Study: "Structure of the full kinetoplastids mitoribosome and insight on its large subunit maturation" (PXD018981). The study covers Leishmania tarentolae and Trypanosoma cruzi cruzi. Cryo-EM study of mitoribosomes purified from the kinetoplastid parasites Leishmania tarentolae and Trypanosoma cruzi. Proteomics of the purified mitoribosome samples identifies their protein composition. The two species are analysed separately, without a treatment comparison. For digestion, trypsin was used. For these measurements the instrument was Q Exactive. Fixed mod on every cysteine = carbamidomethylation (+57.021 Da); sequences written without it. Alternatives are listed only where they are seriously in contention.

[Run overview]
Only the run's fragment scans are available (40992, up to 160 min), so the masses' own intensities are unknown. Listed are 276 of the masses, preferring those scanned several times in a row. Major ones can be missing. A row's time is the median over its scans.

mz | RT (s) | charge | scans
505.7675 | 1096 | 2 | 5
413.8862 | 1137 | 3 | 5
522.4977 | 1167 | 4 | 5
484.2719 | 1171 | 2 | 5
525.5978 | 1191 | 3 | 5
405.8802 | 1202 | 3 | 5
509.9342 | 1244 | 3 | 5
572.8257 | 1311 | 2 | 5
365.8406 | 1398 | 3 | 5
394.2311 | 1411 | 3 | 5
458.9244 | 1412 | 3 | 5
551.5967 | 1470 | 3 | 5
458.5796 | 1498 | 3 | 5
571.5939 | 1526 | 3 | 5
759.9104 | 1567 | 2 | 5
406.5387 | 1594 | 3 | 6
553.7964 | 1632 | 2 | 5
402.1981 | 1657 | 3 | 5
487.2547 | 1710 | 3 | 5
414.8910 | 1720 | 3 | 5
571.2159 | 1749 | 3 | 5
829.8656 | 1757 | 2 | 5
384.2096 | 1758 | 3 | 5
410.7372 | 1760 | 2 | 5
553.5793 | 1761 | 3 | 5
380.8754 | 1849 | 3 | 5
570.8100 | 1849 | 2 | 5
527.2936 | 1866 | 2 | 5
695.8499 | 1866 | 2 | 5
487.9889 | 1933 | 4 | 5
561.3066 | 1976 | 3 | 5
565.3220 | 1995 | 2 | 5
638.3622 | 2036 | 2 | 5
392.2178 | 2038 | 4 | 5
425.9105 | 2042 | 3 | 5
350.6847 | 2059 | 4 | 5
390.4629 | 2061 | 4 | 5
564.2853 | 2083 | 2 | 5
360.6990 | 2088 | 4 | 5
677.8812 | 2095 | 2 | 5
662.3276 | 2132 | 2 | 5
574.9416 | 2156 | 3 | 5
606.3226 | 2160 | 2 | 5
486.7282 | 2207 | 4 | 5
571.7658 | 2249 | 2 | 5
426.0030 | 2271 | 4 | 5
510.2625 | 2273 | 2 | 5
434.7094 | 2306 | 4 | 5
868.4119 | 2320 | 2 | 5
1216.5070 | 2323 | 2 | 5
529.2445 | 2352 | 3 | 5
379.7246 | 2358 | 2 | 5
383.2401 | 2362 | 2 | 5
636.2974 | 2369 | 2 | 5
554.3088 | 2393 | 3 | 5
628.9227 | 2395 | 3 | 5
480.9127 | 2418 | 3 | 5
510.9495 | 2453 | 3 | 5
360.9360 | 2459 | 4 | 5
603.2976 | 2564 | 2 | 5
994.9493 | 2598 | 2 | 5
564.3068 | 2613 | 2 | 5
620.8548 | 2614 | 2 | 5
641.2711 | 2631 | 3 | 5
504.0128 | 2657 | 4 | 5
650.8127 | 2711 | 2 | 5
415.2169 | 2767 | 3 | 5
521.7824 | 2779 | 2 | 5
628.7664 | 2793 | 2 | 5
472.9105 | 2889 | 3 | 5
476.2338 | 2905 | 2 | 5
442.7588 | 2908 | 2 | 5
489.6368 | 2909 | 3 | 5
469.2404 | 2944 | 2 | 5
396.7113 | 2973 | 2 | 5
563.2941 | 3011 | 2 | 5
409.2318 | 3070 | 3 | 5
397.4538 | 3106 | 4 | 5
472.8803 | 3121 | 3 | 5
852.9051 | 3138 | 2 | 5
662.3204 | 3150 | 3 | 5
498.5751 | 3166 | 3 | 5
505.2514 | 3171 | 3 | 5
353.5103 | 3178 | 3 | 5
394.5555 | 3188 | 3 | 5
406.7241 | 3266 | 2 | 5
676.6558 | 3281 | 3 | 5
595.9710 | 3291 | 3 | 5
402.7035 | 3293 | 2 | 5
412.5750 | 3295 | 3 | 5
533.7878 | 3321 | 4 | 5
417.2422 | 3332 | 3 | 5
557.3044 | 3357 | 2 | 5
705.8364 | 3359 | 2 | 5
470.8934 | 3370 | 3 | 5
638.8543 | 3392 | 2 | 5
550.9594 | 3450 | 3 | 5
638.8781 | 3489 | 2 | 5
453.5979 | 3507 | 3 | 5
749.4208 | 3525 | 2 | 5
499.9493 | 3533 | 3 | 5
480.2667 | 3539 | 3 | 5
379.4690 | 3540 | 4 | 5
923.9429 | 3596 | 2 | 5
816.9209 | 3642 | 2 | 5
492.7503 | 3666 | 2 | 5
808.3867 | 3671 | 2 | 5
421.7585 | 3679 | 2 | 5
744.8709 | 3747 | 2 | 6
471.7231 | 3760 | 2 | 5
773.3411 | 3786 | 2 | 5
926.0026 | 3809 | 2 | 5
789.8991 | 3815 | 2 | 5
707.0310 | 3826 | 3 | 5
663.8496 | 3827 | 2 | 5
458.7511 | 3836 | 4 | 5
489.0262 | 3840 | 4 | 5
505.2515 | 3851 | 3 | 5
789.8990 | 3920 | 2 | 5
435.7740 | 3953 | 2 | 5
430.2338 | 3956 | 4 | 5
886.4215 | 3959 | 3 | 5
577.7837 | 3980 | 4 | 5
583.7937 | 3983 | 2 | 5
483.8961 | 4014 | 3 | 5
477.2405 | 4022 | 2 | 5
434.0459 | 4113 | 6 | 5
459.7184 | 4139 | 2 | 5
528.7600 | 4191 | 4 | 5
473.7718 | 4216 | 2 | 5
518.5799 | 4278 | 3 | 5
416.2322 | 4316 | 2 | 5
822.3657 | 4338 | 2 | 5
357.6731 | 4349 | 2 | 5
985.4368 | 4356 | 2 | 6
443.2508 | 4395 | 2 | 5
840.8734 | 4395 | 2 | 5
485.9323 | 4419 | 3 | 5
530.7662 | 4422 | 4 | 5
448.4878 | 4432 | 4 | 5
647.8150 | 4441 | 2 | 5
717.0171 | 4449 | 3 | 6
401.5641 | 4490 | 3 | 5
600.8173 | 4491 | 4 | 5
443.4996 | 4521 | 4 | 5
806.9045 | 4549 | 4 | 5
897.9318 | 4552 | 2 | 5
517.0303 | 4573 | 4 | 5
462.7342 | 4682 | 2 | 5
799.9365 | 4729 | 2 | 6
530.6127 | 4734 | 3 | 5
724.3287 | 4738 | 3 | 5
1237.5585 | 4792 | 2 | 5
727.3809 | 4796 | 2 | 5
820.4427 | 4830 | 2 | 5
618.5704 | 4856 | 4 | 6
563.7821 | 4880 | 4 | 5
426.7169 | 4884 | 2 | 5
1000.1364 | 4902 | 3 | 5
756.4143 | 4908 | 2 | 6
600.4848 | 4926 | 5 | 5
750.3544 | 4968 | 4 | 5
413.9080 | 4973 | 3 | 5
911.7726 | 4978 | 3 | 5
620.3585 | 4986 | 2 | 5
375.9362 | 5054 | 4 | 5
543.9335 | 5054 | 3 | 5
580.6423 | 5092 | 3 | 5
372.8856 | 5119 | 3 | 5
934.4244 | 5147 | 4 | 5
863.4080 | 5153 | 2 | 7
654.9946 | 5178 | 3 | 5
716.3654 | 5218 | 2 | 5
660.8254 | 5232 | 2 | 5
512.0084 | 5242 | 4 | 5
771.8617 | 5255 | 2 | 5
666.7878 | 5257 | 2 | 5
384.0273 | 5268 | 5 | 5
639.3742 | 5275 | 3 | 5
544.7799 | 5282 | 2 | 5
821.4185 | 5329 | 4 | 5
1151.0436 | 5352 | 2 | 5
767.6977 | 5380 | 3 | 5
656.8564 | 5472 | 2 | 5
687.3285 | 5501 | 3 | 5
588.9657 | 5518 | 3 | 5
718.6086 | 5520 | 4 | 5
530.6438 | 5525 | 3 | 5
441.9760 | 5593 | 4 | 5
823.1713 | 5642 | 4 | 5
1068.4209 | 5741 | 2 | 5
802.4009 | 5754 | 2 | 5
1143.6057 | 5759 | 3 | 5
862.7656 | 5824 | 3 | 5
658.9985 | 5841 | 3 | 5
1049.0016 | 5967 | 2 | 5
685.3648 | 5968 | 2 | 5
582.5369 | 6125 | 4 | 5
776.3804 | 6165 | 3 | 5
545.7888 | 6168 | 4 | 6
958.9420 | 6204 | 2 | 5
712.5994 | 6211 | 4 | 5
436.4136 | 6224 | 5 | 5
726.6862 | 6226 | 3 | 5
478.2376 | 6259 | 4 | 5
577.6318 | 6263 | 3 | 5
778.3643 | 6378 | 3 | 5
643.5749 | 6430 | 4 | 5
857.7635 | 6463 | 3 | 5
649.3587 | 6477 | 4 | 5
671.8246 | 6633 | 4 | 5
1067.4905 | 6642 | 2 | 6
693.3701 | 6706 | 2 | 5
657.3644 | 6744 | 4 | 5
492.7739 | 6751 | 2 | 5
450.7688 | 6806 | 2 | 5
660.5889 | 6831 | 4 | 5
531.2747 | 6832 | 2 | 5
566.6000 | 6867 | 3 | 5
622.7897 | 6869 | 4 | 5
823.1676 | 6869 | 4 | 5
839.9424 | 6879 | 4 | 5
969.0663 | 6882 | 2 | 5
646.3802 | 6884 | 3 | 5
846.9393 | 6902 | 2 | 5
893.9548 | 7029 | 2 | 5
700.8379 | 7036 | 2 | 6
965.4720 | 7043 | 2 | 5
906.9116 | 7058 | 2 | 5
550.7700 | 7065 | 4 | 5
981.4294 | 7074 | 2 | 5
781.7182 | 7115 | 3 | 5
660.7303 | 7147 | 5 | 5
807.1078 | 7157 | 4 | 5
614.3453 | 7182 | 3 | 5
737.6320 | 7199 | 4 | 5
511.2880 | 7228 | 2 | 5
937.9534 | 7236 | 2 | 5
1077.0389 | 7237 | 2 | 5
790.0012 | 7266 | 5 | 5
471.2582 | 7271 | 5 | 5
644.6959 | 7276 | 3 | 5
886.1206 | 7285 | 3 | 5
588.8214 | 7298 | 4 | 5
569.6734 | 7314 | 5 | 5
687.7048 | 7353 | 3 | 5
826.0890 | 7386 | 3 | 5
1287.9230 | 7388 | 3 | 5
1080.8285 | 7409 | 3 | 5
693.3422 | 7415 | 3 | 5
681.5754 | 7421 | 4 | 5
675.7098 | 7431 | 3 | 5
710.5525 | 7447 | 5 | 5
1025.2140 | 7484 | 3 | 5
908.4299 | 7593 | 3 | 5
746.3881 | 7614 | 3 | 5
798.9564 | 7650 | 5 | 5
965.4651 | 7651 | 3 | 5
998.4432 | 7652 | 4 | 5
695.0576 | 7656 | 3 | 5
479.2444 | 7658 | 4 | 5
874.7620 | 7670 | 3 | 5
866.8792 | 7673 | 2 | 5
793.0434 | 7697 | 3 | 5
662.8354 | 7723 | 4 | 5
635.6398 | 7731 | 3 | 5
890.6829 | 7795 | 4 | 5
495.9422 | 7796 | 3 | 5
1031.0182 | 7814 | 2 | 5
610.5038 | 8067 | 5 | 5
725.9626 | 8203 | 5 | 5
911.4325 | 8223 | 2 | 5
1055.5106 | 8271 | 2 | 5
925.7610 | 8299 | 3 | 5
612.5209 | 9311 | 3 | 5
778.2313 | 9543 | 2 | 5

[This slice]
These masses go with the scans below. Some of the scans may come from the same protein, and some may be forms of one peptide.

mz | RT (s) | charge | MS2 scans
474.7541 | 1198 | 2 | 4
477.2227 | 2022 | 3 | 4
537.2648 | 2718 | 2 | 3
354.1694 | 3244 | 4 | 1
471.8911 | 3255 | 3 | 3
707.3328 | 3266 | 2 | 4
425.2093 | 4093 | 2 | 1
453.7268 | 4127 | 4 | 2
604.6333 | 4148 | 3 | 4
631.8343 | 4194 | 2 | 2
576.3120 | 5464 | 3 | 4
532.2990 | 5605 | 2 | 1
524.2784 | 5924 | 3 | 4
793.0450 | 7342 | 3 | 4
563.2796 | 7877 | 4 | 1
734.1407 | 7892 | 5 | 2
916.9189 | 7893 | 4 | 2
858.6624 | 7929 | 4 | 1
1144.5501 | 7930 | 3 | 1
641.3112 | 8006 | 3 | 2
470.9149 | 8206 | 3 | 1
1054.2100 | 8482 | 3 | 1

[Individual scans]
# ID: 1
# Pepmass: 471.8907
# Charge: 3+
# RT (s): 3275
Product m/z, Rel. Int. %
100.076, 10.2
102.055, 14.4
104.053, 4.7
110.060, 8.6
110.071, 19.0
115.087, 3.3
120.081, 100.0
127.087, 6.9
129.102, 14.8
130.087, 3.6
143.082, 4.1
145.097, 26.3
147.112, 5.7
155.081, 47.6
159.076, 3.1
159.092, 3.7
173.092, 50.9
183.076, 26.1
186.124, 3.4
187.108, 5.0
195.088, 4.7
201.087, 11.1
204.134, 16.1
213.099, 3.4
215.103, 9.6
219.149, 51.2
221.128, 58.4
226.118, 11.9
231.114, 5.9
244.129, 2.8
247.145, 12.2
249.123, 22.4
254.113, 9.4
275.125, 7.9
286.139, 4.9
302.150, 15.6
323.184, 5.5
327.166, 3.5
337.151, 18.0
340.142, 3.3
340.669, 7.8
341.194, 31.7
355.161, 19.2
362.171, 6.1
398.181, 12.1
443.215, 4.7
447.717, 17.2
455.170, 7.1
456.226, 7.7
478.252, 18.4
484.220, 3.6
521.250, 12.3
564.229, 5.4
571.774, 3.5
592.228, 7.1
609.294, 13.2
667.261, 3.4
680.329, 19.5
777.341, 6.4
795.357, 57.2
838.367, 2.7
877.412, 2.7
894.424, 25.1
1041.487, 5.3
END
First choice: EAATFVDAMHHGK
Conf.: 99%
Source protein: Pentacotripeptide-repeat region of PRORP domain-containing protein (LtaPh_2904451, A0A640KL19)
Matched peaks:
102.055: a1
104.053: M immonium
110.071: H immonium
115.087: internal AA-CO
120.081: F immonium
129.102: y1-H2O
130.087: y1-NH3
143.082: internal AA
147.112: y1
173.092: a2
183.076: b2-H2O
186.124: y2-H2O
187.108: y2-NH3
195.088: internal HG
201.087: b2
204.134: y2
215.103: internal VD
219.149: internal FV-CO
221.128: internal TF-CO
231.114: y4-NH3^2+
244.129: a3
247.145: internal FV
249.123: internal TF
254.113: b3-H2O
275.125: internal HH
286.139: internal VDA
323.184: y3-H2O
340.142: internal AMH
340.669: y6^2+
341.194: y3
355.161: b4-H2O
362.171: internal FVD
398.181: y7^2+
447.717: y8^2+
455.170: internal DAMH
478.252: y4
521.250: y9^2+
571.774: y10^2+
609.294: y5
680.329: y6
777.341: y7-H2O
795.357: y7
894.424: y8
1041.487: y9

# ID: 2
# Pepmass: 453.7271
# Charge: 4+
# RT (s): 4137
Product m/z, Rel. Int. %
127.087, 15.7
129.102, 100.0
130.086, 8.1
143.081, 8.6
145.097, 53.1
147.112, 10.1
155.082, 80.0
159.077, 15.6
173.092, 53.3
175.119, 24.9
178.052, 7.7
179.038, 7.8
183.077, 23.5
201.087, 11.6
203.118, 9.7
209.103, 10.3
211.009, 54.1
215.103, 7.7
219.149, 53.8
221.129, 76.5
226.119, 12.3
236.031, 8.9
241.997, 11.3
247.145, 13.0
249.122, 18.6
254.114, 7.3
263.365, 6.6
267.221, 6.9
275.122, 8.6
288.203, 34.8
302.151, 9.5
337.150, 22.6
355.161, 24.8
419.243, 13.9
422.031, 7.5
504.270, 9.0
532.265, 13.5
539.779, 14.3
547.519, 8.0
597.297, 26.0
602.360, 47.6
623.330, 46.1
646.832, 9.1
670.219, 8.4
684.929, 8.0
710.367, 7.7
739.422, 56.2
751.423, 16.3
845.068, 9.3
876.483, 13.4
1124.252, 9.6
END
Relative to scan 1, this peptide measures about 398.23 Da heavier. Shared peaks include that scan's b2. Shifted by that mass, divided by the ion's charge: scan 1's y2 to 602.360 (y5 here), y3 to 739.422 (y6 here), y4 to 876.483 (y7 here), y6^2+ to 539.779 (y9^2+ here), y7^2+ to 597.297 (y10^2+ here).
First choice: EAATFVDAMHHGKELR
Conf.: 99%
Source protein: Pentacotripeptide-repeat region of PRORP domain-containing protein (LtaPh_2904451, A0A640KL19)
Matched peaks:
173.092: a2
175.119: y1
183.077: b2-H2O
201.087: b2
247.145: y6^3+
254.114: b3-H2O
288.203: y2
355.161: b4-H2O
504.270: y8^2+
539.779: y9^2+
597.297: y10^2+
602.360: y5
646.832: y11^2+
739.422: y6
876.483: y7

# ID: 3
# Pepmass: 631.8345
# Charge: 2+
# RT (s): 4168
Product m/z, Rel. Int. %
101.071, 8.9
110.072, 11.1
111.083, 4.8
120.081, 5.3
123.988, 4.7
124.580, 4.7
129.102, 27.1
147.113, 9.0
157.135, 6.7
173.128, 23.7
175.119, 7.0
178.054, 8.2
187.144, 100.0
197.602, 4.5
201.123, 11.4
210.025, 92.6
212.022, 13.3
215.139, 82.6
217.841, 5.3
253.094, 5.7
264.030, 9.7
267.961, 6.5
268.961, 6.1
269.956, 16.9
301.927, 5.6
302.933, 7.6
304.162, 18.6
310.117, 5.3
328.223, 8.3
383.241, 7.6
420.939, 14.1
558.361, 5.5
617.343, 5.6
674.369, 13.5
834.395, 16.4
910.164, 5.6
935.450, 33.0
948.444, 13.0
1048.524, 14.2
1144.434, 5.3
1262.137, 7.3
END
First choice: TLLTCGYAHVK
Conf.: 99%
Source protein: Pentacotripeptide-repeat region of PRORP domain-containing protein (LtaPh_2904451, A0A640KL19)
Matched peaks:
110.072: H immonium
129.102: y1-H2O
147.113: y1
187.144: a2
215.139: b2
328.223: b3
383.241: y3
617.343: y5
674.369: y6
834.395: y7
935.450: y8
1048.524: y9

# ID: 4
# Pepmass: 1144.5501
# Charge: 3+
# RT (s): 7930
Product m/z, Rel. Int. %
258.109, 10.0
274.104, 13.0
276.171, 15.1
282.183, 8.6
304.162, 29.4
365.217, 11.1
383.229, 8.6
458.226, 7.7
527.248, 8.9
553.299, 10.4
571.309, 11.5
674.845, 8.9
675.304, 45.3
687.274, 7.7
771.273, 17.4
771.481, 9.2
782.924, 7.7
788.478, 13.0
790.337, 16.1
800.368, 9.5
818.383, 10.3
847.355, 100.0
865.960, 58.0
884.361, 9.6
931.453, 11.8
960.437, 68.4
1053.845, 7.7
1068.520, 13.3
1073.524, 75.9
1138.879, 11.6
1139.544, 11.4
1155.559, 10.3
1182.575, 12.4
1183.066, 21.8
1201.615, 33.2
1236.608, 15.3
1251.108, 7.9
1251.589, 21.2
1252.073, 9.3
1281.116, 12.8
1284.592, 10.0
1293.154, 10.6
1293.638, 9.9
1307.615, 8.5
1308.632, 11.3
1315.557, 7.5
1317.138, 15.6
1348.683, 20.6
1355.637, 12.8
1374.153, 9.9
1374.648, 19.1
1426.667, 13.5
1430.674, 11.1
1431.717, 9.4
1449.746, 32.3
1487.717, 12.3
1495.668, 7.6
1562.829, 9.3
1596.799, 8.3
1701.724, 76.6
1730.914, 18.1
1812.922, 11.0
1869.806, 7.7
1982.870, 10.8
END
First choice: ASDLGTCILHSEAACDPALTFKLLGDNAGEER
Conf.: 99%
Source protein: Pentacotripeptide-repeat region of PRORP domain-containing protein (LtaPh_2904451, A0A640KL19)
Matched peaks:
258.109: internal AGE
274.104: b3
276.171: internal FK
282.183: internal PAL
304.162: y2
383.229: internal PALT
527.248: b6-H2O
674.845: y12^2+
675.304: y6
687.274: b7-H2O
790.337: y7
800.368: b8-H2O
818.383: b8
847.355: y8
865.960: y16^2+
931.453: b9
960.437: y9
1068.520: b10
1073.524: y10
1138.879: precursor-NH3^3+
1155.559: b11
1182.575: y22^2+
1201.615: y11
1236.608: b23^2+
1251.108: y23^2+
1284.592: b12
1293.154: b24^2+
1307.615: y24^2+
1348.683: y12
1355.637: b13
1426.667: b14
1431.717: y13-H2O
1449.746: y13
1562.829: y14
1701.724: b16
1730.914: y16
1869.806: b18
1982.870: b19

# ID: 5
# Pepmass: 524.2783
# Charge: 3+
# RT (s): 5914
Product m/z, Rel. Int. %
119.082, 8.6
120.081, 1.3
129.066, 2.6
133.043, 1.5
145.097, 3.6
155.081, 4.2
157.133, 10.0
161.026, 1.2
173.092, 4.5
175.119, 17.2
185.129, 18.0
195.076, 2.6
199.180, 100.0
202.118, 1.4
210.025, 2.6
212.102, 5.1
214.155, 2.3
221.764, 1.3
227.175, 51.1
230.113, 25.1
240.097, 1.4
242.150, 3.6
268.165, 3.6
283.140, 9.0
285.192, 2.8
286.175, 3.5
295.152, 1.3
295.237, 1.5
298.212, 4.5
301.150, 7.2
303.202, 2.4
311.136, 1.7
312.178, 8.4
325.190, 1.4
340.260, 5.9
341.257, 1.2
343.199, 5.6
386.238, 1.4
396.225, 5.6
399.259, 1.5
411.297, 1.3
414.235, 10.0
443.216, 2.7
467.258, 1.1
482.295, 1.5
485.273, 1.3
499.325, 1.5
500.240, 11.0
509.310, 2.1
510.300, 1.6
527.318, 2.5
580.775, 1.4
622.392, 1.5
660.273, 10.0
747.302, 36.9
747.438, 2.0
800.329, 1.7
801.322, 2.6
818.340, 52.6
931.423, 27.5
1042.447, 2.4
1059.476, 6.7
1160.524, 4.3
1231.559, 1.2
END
First choice: LLLATQLASCGMHR
Conf.: 99%
Source protein: Pentacotripeptide-repeat region of PRORP domain-containing protein (LtaPh_2904451, A0A640KL19)
Matched peaks:
133.043: C(cam) immonium
145.097: internal AT-CO
155.081: internal AT-H2O
157.133: internal LA-CO
173.092: internal AT
175.119: y1
185.129: internal LA
199.180: a2
202.118: internal TQ-CO
212.102: internal TQ-H2O
214.155: internal QL-CO
227.175: b2
230.113: internal TQ
242.150: internal QL
268.165: internal LAT-H2O
283.140: internal ATQ-H2O
286.175: internal LAT
295.152: y2-NH3
298.212: internal LLA
301.150: internal ATQ
312.178: y2
340.260: b3
343.199: internal TQL
399.259: internal LLAT
411.297: b4
414.235: internal LATQ
443.216: y3
500.240: y4
580.775: y10^2+
622.392: b6-H2O
660.273: y5
747.302: y6
800.329: y7-H2O
818.340: y7
931.423: y8
1042.447: y9-NH3
1059.476: y9
1160.524: y10
1231.559: y11

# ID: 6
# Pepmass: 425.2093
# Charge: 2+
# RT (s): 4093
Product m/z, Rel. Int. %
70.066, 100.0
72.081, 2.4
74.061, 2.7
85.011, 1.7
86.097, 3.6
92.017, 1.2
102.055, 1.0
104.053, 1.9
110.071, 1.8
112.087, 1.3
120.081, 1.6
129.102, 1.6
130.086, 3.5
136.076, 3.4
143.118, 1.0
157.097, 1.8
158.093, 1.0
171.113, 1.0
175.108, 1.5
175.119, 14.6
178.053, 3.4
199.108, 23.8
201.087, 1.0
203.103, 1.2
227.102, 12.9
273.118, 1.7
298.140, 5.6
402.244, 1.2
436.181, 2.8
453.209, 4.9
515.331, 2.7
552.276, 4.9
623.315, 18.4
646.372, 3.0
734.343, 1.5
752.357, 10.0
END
First choice: PEAVYDR
Conf.: 99%
Source protein: Pentacotripeptide-repeat region of PRORP domain-containing protein (LtaPh_2904451, A0A640KL19)
Matched peaks:
70.066: P immonium
72.081: V immonium
102.055: E immonium
112.087: R-NH3 immonium
136.076: Y immonium
143.118: internal AV-CO
158.093: y1-NH3
171.113: internal AV
175.119: y1
199.108: a2
201.087: internal EA
227.102: b2
273.118: y2-NH3
298.140: b3
436.181: y3-NH3
453.209: y3
552.276: y4
623.315: y5
734.343: y6-H2O
752.357: y6

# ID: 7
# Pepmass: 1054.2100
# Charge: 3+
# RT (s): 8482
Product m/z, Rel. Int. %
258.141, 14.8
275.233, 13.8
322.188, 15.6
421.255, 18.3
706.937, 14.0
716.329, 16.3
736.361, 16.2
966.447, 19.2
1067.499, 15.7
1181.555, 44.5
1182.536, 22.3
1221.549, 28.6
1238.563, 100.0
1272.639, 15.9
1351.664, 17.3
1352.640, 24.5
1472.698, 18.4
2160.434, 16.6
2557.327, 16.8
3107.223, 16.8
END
First choice: GISPTASTYDHVVLALALIGNTTEAEDVFR
Conf.: 90%
Source protein: Pentacotripeptide-repeat region of PRORP domain-containing protein (LtaPh_2904451, A0A640KL19)
Matched peaks:
258.141: b3
322.188: y2
421.255: y3
736.361: y6
966.447: y8
1067.499: y9
1181.555: y10
1221.549: y11-NH3
1238.563: y11
1351.664: y12

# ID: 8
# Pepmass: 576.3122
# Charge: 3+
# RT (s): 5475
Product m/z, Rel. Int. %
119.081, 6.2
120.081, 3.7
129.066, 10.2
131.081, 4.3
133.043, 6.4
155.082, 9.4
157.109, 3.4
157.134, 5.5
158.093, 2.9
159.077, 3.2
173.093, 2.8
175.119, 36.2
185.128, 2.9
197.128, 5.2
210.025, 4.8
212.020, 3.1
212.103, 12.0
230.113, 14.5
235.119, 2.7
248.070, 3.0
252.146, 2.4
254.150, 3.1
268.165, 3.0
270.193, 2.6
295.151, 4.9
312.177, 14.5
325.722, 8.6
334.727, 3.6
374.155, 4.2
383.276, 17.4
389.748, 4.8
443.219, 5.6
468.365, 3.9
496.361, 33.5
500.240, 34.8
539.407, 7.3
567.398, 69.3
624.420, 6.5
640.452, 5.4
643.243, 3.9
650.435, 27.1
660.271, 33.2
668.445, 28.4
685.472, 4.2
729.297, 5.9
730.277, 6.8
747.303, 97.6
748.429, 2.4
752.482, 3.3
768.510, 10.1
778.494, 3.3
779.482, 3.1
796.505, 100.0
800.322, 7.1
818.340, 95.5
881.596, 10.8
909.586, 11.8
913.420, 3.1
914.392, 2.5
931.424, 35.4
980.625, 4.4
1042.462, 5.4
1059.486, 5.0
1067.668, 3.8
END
Compared with scan 5, the neutral mass is about 156.10 Da heavier. Recurring here: that scan's y2, y3, y4, y5, y6, y7, y8 and y9. Moved by the same mass: that scan's b2 to 383.276 (b3 here), b3 to 496.361 (b4 here), b4 to 567.398 (b5 here).
First choice: RLLLATQLASCGMHR
Conf.: 99%
Source protein: Pentacotripeptide-repeat region of PRORP domain-containing protein (LtaPh_2904451, A0A640KL19)
Matched peaks:
131.081: internal AS-CO
133.043: C(cam) immonium
155.082: internal AT-H2O
157.109: y1-H2O
157.134: internal LA-CO
158.093: y1-NH3
159.077: internal AS
173.093: internal AT
175.119: y1
185.128: internal LA
212.103: internal TQ-H2O
230.113: internal TQ
248.070: internal SC
270.193: b2
295.151: y2-NH3
312.177: y2
325.722: b6-H2O^2+
334.727: b6^2+
374.155: y6^2+
383.276: b3
389.748: b7-H2O^2+
443.219: y3
468.365: a4
496.361: b4
500.240: y4
539.407: a5
567.398: b5
640.452: a6
643.243: y5-NH3
650.435: b6-H2O
660.271: y5
668.445: b6
729.297: y6-H2O
730.277: y6-NH3
747.303: y6
768.510: a7
778.494: b7-H2O
779.482: b7-NH3
796.505: b7
800.322: y7-H2O
818.340: y7
881.596: a8
909.586: b8
913.420: y8-H2O
914.392: y8-NH3
931.424: y8
980.625: b9
1042.462: y9-NH3
1059.486: y9

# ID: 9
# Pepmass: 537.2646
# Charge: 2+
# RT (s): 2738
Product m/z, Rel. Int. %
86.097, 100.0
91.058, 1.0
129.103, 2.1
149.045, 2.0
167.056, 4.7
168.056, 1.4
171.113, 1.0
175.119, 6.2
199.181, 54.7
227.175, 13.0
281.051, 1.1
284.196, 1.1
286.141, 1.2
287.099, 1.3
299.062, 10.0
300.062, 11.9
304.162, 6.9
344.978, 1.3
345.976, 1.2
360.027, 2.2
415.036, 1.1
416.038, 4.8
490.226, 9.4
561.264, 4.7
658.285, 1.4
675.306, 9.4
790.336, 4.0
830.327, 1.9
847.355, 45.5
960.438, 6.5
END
Against scan 4, this peptide measures about 2358.11 Da lighter. Shared peaks include scan 4's y2, y6, y7, y8 and y9.
First choice: LLGDNAGEER
Conf.: 99%
Source protein: Pentacotripeptide-repeat region of PRORP domain-containing protein (LtaPh_2904451, A0A640KL19)
Matched peaks:
86.097: L/I immonium
171.113: internal LG
175.119: y1
199.181: a2
227.175: b2
284.196: b3
286.141: internal LGD
287.099: internal GDN
304.162: y2
490.226: y4
561.264: y5
658.285: y6-NH3
675.306: y6
790.336: y7
830.327: y8-NH3
847.355: y8
960.438: y9

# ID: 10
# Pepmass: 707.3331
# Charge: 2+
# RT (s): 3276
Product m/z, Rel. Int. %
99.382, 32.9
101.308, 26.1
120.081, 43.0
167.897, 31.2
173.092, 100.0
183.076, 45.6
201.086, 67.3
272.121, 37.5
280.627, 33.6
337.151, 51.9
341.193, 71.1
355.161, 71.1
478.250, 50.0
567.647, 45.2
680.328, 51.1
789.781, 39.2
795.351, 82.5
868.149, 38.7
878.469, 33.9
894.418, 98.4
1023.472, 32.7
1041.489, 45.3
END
The same neutral mass as scan 1, in a different charge state and at about the same time. The peaks in common include that scan's b2, y3, y4, y6, y7, y8 and y9.
First choice: EAATFVDAMHHGK
Conf.: 99%
Source protein: Pentacotripeptide-repeat region of PRORP domain-containing protein (LtaPh_2904451, A0A640KL19)
Matched peaks:
120.081: F immonium
173.092: a2
183.076: b2-H2O
201.086: b2
272.121: b3
341.193: y3
355.161: b4-H2O
478.250: y4
680.328: y6
795.351: y7
894.418: y8
1023.472: y9-H2O
1041.489: y9

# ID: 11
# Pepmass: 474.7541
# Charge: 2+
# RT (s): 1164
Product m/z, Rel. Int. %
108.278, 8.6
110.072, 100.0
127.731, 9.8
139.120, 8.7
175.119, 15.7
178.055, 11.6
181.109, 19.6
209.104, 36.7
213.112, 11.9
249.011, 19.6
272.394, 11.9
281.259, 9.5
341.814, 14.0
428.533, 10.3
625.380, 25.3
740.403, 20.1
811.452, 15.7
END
First choice: HADHVTIR
Conf.: 99%
Source protein: Pentacotripeptide-repeat region of PRORP domain-containing protein (LtaPh_2904451, A0A640KL19)
Matched peaks:
110.072: H immonium
175.119: y1
181.109: a2
209.104: b2
625.380: y5
740.403: y6

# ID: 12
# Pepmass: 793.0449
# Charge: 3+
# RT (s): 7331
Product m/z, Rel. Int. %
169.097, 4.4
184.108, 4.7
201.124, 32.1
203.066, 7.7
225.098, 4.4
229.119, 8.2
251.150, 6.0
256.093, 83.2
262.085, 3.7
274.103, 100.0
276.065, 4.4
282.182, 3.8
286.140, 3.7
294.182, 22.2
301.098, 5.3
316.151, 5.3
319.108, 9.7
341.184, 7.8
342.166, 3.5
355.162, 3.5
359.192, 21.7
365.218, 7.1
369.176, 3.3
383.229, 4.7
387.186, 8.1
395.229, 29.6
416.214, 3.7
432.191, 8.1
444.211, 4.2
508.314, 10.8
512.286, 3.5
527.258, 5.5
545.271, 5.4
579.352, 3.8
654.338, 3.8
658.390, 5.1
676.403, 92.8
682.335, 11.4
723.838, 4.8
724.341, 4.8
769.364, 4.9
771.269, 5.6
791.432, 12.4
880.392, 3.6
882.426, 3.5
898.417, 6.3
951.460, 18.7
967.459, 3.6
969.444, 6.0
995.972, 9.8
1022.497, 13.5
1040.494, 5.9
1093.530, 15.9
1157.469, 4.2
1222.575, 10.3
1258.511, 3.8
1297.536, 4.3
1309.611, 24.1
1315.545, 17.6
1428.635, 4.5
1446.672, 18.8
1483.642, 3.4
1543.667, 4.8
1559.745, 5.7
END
Against scan 4, this peptide measures about 1054.52 Da lighter. Recurring here: that scan's b3. Shifted by that mass, divided by the ion's charge: that scan's y13 to 395.229 (y3 here), y14 to 508.314 (y4 here), y16 to 676.403 (y6 here), y23^2+ to 723.838 (y13^2+ here).
First choice: ASDLGTCILHSEAACDPALTFK
Conf.: 99%
Source protein: Pentacotripeptide-repeat region of PRORP domain-containing protein (LtaPh_2904451, A0A640KL19)
Matched peaks:
169.097: internal PA
201.124: internal DL-CO
203.066: internal SD
225.098: internal HS
229.119: internal DL
251.150: internal LH
256.093: b3-H2O
262.085: internal TC
274.103: b3
276.065: internal CD
282.182: internal PAL
286.140: internal DLG
294.182: y2
301.098: internal GTC-H2O
316.151: internal SDL
319.108: internal GTC
359.192: a4
369.176: b4-H2O
383.229: internal PALT
387.186: b4
395.229: y3
416.214: a5
432.191: internal LGTC
444.211: b5
508.314: y4
579.352: y5
658.390: y6-H2O
676.403: y6
723.838: y13^2+
724.341: y13^2+ isotope
769.364: y21^3+
791.432: y7
951.460: y8
967.459: y17^2+
995.972: y18^2+
1022.497: y9
1093.530: y10
1222.575: y11
1309.611: y12
1446.672: y13
1559.745: y14

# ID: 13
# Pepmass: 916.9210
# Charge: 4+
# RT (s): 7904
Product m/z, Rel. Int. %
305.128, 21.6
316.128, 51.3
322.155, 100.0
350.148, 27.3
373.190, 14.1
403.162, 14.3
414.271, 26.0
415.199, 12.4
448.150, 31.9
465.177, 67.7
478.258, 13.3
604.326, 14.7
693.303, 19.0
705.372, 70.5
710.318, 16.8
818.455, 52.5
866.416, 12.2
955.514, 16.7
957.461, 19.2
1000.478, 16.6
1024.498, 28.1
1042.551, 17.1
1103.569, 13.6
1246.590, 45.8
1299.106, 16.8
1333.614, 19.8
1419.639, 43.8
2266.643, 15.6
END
First choice: WYDMAMSALGHECGGLRPESTMAASHLTNALMR
Conf.: 60%
Alternative assignments: something else 40%
Source protein: Pentacotripeptide-repeat region of PRORP domain-containing protein (LtaPh_2904451, A0A640KL19), if the peptide is right
Matched peaks:
322.155: a2
350.148: b2
465.177: b3
478.258: y8^2+
604.326: y5
705.372: y6
818.455: y7
955.514: y8
1042.551: y9

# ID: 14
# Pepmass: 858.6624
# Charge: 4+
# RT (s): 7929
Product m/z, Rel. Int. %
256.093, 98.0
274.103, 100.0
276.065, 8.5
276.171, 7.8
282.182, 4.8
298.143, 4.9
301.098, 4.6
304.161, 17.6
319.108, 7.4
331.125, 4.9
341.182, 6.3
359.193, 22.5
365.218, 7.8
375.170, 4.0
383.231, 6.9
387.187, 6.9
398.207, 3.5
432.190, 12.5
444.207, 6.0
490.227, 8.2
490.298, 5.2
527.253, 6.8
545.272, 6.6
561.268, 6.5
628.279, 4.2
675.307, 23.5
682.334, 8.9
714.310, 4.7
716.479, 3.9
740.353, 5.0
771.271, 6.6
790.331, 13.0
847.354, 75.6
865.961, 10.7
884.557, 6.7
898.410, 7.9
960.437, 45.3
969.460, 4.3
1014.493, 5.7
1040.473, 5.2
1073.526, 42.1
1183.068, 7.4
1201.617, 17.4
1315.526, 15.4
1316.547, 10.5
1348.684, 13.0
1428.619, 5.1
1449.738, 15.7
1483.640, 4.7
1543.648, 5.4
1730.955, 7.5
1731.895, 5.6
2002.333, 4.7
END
Same neutral mass as scan 4, at another charge and at about the same time. The peaks in common include that scan's y7, y8, y9, y10, y11, y12, y13 and y16^2+.
First choice: ASDLGTCILHSEAACDPALTFKLLGDNAGEER
Conf.: 90%
Source protein: Pentacotripeptide-repeat region of PRORP domain-containing protein (LtaPh_2904451, A0A640KL19)
Matched peaks:
256.093: b3-H2O
274.103: b3
276.065: internal CD
276.171: internal FK
282.182: internal PAL
301.098: internal GTC-H2O
304.161: y2
319.108: internal GTC
359.193: a4
375.170: internal TCI
383.231: internal PALT
387.187: b4
432.190: internal LGTC
444.207: b5
490.227: y4
527.253: b6-H2O
561.268: y5
675.307: y6
790.331: y7
847.354: y8
865.961: y16^2+
960.437: y9
1073.526: y10
1201.617: y11
1348.684: y12
1449.738: y13

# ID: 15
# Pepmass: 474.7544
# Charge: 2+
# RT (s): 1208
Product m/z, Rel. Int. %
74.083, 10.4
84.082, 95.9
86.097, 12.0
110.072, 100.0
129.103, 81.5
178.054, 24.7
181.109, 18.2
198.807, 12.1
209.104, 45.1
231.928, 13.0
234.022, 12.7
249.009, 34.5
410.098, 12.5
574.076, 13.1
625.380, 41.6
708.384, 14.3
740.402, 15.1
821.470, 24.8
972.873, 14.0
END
Same precursor as scan 11. Recurring here: that scan's b2, y5 and y6.
First choice: HADHVTIR
Conf.: 90%
Source protein: Pentacotripeptide-repeat region of PRORP domain-containing protein (LtaPh_2904451, A0A640KL19)
Matched peaks:
86.097: L/I immonium
110.072: H immonium
181.109: a2
209.104: b2
625.380: y5
740.402: y6

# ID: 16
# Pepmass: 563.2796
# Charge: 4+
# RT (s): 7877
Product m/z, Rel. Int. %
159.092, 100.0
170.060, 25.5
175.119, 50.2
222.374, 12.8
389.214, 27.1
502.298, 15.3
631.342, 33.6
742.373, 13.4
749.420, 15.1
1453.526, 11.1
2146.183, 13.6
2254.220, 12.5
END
First choice: EAKLFDRCDGLWQELVDR
Conf.: 60%
Alternative assignments: something else 40%
Source protein: Pentacotripeptide-repeat region of PRORP domain-containing protein (LtaPh_2904451, A0A640KL19), if the peptide is right
Matched peaks:
159.092: W immonium
175.119: y1
389.214: y3
502.298: y4
631.342: y5
742.373: y6-NH3

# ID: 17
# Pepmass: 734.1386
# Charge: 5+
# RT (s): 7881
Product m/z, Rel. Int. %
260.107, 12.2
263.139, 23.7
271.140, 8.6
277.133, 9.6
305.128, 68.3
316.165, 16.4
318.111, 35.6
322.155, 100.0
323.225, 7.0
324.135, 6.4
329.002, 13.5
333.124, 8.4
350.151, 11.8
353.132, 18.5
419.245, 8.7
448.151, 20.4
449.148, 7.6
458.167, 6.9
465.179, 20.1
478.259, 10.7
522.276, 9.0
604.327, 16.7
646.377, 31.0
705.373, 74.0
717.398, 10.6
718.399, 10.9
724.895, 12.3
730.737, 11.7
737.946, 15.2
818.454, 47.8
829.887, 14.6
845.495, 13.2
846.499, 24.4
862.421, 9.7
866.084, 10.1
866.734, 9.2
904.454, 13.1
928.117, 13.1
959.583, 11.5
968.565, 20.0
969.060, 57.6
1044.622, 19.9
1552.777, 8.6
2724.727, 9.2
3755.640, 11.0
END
First choice: WYDMAMSALGHECGGLRPESTMAASHLTNALMR at M+2
Conf.: 90%
Source protein: Pentacotripeptide-repeat region of PRORP domain-containing protein (LtaPh_2904451, A0A640KL19)
Matched peaks:
318.111: internal DMA
322.155: a2
350.151: b2
419.245: y3
465.179: b3
478.259: y8^2+
604.327: y5
705.373: y6
818.454: y7
866.084: y24^3+

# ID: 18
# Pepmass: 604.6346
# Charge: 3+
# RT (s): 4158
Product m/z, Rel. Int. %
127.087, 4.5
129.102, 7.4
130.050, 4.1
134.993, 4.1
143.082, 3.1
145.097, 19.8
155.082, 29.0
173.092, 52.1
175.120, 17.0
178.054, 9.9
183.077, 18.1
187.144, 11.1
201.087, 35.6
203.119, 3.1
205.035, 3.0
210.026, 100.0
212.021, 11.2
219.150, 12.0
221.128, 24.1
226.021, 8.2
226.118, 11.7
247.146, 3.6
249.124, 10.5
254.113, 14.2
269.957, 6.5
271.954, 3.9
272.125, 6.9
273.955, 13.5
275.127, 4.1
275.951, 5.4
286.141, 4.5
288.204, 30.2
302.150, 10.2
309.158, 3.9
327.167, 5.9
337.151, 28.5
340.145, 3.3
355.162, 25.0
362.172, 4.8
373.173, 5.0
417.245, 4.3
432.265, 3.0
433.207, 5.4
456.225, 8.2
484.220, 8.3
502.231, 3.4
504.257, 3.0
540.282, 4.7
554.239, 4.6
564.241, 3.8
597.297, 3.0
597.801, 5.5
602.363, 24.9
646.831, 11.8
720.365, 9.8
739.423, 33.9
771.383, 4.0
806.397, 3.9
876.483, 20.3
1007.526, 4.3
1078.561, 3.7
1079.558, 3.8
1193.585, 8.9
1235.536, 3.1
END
The same neutral mass as scan 2, in a different charge state and at about the same time. Shared peaks include scan 2's b2, y1, y2, y5, y6, y7, y10^2+ and y11^2+.
First choice: EAATFVDAMHHGKELR
Conf.: 99%
Source protein: Pentacotripeptide-repeat region of PRORP domain-containing protein (LtaPh_2904451, A0A640KL19)
Matched peaks:
143.082: internal AA
173.092: a2
175.120: y1
183.077: b2-H2O
201.087: b2
219.150: internal FV-CO
221.128: internal TF-CO
247.146: internal FV
249.124: internal TF
254.113: b3-H2O
272.125: b3
275.127: internal HH
286.141: internal VDA
288.204: y2
340.145: internal AMH
355.162: b4-H2O
362.172: internal FVD
373.173: b4
417.245: y3
433.207: internal FVDA
502.231: b5-H2O
597.297: y10^2+
602.363: y5
646.831: y11^2+
720.365: y12^2+
739.423: y6
876.483: y7
1007.526: y8
1078.561: y9
1079.558: y9 isotope
1193.585: y10

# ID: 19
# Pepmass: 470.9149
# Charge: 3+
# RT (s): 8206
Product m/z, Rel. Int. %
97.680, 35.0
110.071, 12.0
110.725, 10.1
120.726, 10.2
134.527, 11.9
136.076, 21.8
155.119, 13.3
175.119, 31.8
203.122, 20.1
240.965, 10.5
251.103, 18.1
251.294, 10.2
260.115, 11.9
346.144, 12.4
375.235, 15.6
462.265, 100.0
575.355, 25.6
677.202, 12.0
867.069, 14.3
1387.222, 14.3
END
First choice: VMDYVDLISSLR
Conf.: 90%
Source protein: Pentacotripeptide-repeat region of PRORP domain-containing protein (LtaPh_2904451, A0A640KL19)
Matched peaks:
136.076: Y immonium
175.119: y1
203.122: a2
346.144: b3
375.235: y3
462.265: y4
575.355: y5

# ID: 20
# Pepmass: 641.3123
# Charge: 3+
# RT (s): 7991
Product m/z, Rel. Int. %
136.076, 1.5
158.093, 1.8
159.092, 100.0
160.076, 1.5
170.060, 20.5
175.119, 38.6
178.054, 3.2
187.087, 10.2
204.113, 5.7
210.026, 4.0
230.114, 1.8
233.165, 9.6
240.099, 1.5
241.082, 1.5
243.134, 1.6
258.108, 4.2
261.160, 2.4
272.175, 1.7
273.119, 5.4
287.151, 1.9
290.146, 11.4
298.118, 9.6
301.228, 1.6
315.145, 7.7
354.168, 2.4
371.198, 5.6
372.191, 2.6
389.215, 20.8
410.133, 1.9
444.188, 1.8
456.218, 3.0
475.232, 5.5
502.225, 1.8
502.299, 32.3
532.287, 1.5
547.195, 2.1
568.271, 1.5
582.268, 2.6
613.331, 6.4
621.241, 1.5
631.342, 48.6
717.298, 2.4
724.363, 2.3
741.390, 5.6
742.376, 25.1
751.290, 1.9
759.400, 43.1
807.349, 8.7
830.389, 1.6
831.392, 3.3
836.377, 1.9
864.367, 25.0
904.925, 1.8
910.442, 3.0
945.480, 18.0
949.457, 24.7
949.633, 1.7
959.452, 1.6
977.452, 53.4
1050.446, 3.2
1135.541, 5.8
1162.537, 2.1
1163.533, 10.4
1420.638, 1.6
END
First choice: LFDRCDGLWQELVDR
Conf.: 99%
Source protein: Pentacotripeptide-repeat region of PRORP domain-containing protein (LtaPh_2904451, A0A640KL19)
Matched peaks:
158.093: y1-NH3
159.092: W immonium
175.119: y1
230.114: internal QE-CO
233.165: a2
240.099: internal QE-H2O
243.134: internal EL
258.108: internal QE
261.160: b2
273.119: y2-NH3
287.151: internal WQ-CO
290.146: y2
315.145: internal WQ
372.191: y3-NH3
389.215: y3
444.188: internal WQE
502.299: y4
532.287: b4
547.195: internal DRCD
582.268: b9^2+
613.331: y5-H2O
631.342: y5
741.390: y6-H2O
742.376: y6-NH3
759.400: y6
807.349: b6
831.392: y13^2+
836.377: a7
864.367: b7
904.925: y14^2+
945.480: y7
949.457: a8
977.452: b8
1135.541: a9
1163.533: b9
1420.638: b11

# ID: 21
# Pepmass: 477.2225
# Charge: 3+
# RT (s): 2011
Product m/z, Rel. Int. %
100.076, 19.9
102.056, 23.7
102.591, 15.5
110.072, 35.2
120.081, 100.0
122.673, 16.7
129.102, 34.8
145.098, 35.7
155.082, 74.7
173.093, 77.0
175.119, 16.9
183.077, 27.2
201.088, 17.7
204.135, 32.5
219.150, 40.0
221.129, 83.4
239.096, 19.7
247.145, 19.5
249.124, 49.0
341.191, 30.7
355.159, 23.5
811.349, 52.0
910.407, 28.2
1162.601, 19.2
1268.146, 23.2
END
Against scan 10, this peptide measures about 15.99 Da heavier. Recurring here: that scan's b2 and y3. Moved by the same mass: that scan's y7 to 811.349, y8 to 910.407.
First choice: EAATFVDAM[+15.9949]HHGK
Conf.: 90%
Source protein: Pentacotripeptide-repeat region of PRORP domain-containing protein (LtaPh_2904451, A0A640KL19)
Matched peaks:
102.056: a1
110.072: H immonium
120.081: F immonium
129.102: y1-H2O
173.093: a2
183.077: b2-H2O
201.088: b2
204.135: y2
219.150: internal FV-CO
221.129: internal TF-CO
247.145: internal FV
249.124: internal TF
341.191: y3
355.159: b4-H2O
811.349: y7
910.407: y8

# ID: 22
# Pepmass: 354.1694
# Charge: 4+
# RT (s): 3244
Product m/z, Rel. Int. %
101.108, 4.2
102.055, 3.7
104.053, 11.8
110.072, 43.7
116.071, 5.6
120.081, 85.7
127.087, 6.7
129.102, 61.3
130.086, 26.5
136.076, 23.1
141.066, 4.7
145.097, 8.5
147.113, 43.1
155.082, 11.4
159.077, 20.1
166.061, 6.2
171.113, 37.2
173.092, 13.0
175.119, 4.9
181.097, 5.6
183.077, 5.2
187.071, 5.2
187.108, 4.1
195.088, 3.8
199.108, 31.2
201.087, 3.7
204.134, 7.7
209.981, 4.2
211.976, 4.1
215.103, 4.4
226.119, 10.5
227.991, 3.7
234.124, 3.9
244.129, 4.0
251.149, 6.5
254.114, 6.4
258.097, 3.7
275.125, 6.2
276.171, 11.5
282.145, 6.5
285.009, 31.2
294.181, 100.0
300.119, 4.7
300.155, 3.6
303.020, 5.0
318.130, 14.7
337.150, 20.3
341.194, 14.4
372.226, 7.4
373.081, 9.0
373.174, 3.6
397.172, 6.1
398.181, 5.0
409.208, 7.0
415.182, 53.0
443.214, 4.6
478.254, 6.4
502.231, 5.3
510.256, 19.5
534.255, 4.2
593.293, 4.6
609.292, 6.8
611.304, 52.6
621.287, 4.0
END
The same neutral mass as scan 1, at another charge. Recurring here: scan 1's b2, y1, y2, y3, y4, y5 and y7^2+.
First choice: EAATFVDAMHHGK
Conf.: 99%
Source protein: Pentacotripeptide-repeat region of PRORP domain-containing protein (LtaPh_2904451, A0A640KL19)
Matched peaks:
101.108: K immonium
102.055: a1
104.053: M immonium
110.072: H immonium
120.081: F immonium
129.102: y1-H2O
130.086: y1-NH3
147.113: y1
173.092: a2
183.077: b2-H2O
187.108: y2-NH3
201.087: b2
204.134: y2
244.129: a3
254.114: b3-H2O
341.194: y3
373.174: b4
398.181: y7^2+
478.254: y4
502.231: b5-H2O
609.292: y5

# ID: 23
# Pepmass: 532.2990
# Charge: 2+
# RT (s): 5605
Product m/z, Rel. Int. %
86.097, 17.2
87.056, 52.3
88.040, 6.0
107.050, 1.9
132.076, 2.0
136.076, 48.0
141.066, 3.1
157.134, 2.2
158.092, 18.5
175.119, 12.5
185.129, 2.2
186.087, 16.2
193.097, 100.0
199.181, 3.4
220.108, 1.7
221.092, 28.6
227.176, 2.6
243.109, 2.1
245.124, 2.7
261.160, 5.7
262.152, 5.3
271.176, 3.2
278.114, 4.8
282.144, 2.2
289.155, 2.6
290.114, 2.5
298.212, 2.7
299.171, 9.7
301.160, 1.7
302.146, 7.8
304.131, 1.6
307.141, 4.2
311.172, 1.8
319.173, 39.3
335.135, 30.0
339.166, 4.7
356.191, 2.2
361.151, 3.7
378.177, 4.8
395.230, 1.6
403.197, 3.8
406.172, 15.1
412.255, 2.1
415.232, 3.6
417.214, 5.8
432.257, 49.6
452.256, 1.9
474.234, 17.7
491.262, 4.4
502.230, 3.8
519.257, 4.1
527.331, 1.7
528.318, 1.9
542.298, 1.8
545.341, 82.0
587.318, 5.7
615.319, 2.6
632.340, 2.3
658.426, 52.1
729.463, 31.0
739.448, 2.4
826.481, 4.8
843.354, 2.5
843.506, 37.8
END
First choice: GYNALLLGSR
Conf.: 99%
Source protein: Pentacotripeptide-repeat region of PRORP domain-containing protein (LtaPh_2904451, A0A640KL19)
Matched peaks:
86.097: L/I immonium
87.056: N immonium
136.076: Y immonium
157.134: internal AL-CO
158.092: y1-NH3
175.119: y1
185.129: internal AL
186.087: internal NA
193.097: a2
199.181: internal LL-CO
221.092: b2
227.176: internal LL
245.124: y2-NH3
262.152: y2
278.114: internal YN
298.212: internal ALL
299.171: internal NAL
301.160: y3-H2O
302.146: y3-NH3
307.141: a3
319.173: y3
335.135: b3
378.177: a4
406.172: b4
412.255: internal NALL
415.232: y4-NH3
432.257: y4
491.262: a5
502.230: b5-NH3
519.257: b5
527.331: y5-H2O
528.318: y5-NH3
545.341: y5
615.319: b6-NH3
632.340: b6
658.426: y6
729.463: y7
826.481: y8-NH3
843.506: y8

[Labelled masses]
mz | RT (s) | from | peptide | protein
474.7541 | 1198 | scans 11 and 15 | HADHVTIR | Pentacotripeptide-repeat region of PRORP domain-containing protein (A0A640KL19)
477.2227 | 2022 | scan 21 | EAATFVDAM[+15.9949]HHGK | Pentacotripeptide-repeat region of PRORP domain-containing protein (A0A640KL19)
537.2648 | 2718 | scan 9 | LLGDNAGEER | Pentacotripeptide-repeat region of PRORP domain-containing protein (A0A640KL19)
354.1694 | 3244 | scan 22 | EAATFVDAMHHGK | Pentacotripeptide-repeat region of PRORP domain-containing protein (A0A640KL19)
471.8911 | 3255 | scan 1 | EAATFVDAMHHGK | Pentacotripeptide-repeat region of PRORP domain-containing protein (A0A640KL19)
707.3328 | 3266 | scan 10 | EAATFVDAMHHGK | Pentacotripeptide-repeat region of PRORP domain-containing protein (A0A640KL19)
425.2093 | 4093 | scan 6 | PEAVYDR | Pentacotripeptide-repeat region of PRORP domain-containing protein (A0A640KL19)
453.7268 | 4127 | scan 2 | EAATFVDAMHHGKELR | Pentacotripeptide-repeat region of PRORP domain-containing protein (A0A640KL19)
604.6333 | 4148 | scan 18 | EAATFVDAMHHGKELR | Pentacotripeptide-repeat region of PRORP domain-containing protein (A0A640KL19)
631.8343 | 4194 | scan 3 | TLLTCGYAHVK | Pentacotripeptide-repeat region of PRORP domain-containing protein (A0A640KL19)
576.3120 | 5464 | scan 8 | RLLLATQLASCGMHR | Pentacotripeptide-repeat region of PRORP domain-containing protein (A0A640KL19)
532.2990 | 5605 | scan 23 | GYNALLLGSR | Pentacotripeptide-repeat region of PRORP domain-containing protein (A0A640KL19)
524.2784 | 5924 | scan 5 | LLLATQLASCGMHR | Pentacotripeptide-repeat region of PRORP domain-containing protein (A0A640KL19)
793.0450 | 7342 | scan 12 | ASDLGTCILHSEAACDPALTFK | Pentacotripeptide-repeat region of PRORP domain-containing protein (A0A640KL19)
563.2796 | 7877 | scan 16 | EAKLFDRCDGLWQELVDR (uncertain) | Pentacotripeptide-repeat region of PRORP domain-containing protein (A0A640KL19), if the peptide is right
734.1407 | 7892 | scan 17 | WYDMAMSALGHECGGLRPESTMAASHLTNALMR at M+2 | Pentacotripeptide-repeat region of PRORP domain-containing protein (A0A640KL19)
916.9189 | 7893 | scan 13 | WYDMAMSALGHECGGLRPESTMAASHLTNALMR (uncertain) | Pentacotripeptide-repeat region of PRORP domain-containing protein (A0A640KL19), if the peptide is right
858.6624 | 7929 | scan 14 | ASDLGTCILHSEAACDPALTFKLLGDNAGEER | Pentacotripeptide-repeat region of PRORP domain-containing protein (A0A640KL19)
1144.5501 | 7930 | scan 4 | ASDLGTCILHSEAACDPALTFKLLGDNAGEER | Pentacotripeptide-repeat region of PRORP domain-containing protein (A0A640KL19)
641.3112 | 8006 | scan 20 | LFDRCDGLWQELVDR | Pentacotripeptide-repeat region of PRORP domain-containing protein (A0A640KL19)
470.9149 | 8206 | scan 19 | VMDYVDLISSLR | Pentacotripeptide-repeat region of PRORP domain-containing protein (A0A640KL19)
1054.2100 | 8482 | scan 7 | GISPTASTYDHVVLALALIGNTTEAEDVFR | Pentacotripeptide-repeat region of PRORP domain-containing protein (A0A640KL19)

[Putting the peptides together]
- Scans 1, 2, 3, 4, 5, 6, 7, 8, 9, 10, 11, 12, 14, 15, 17, 18, 19, 20, 21, 22 and 23: 15 peptides of Pentacotripeptide-repeat region of PRORP domain-containing protein (LtaPh_2904451, A0A640KL19). These scans cover residues 88-162, 169-212, 215-221, 226-255, 261-278 and 282-296 of its 564 residues. Scans 13 and 16 may belong here too.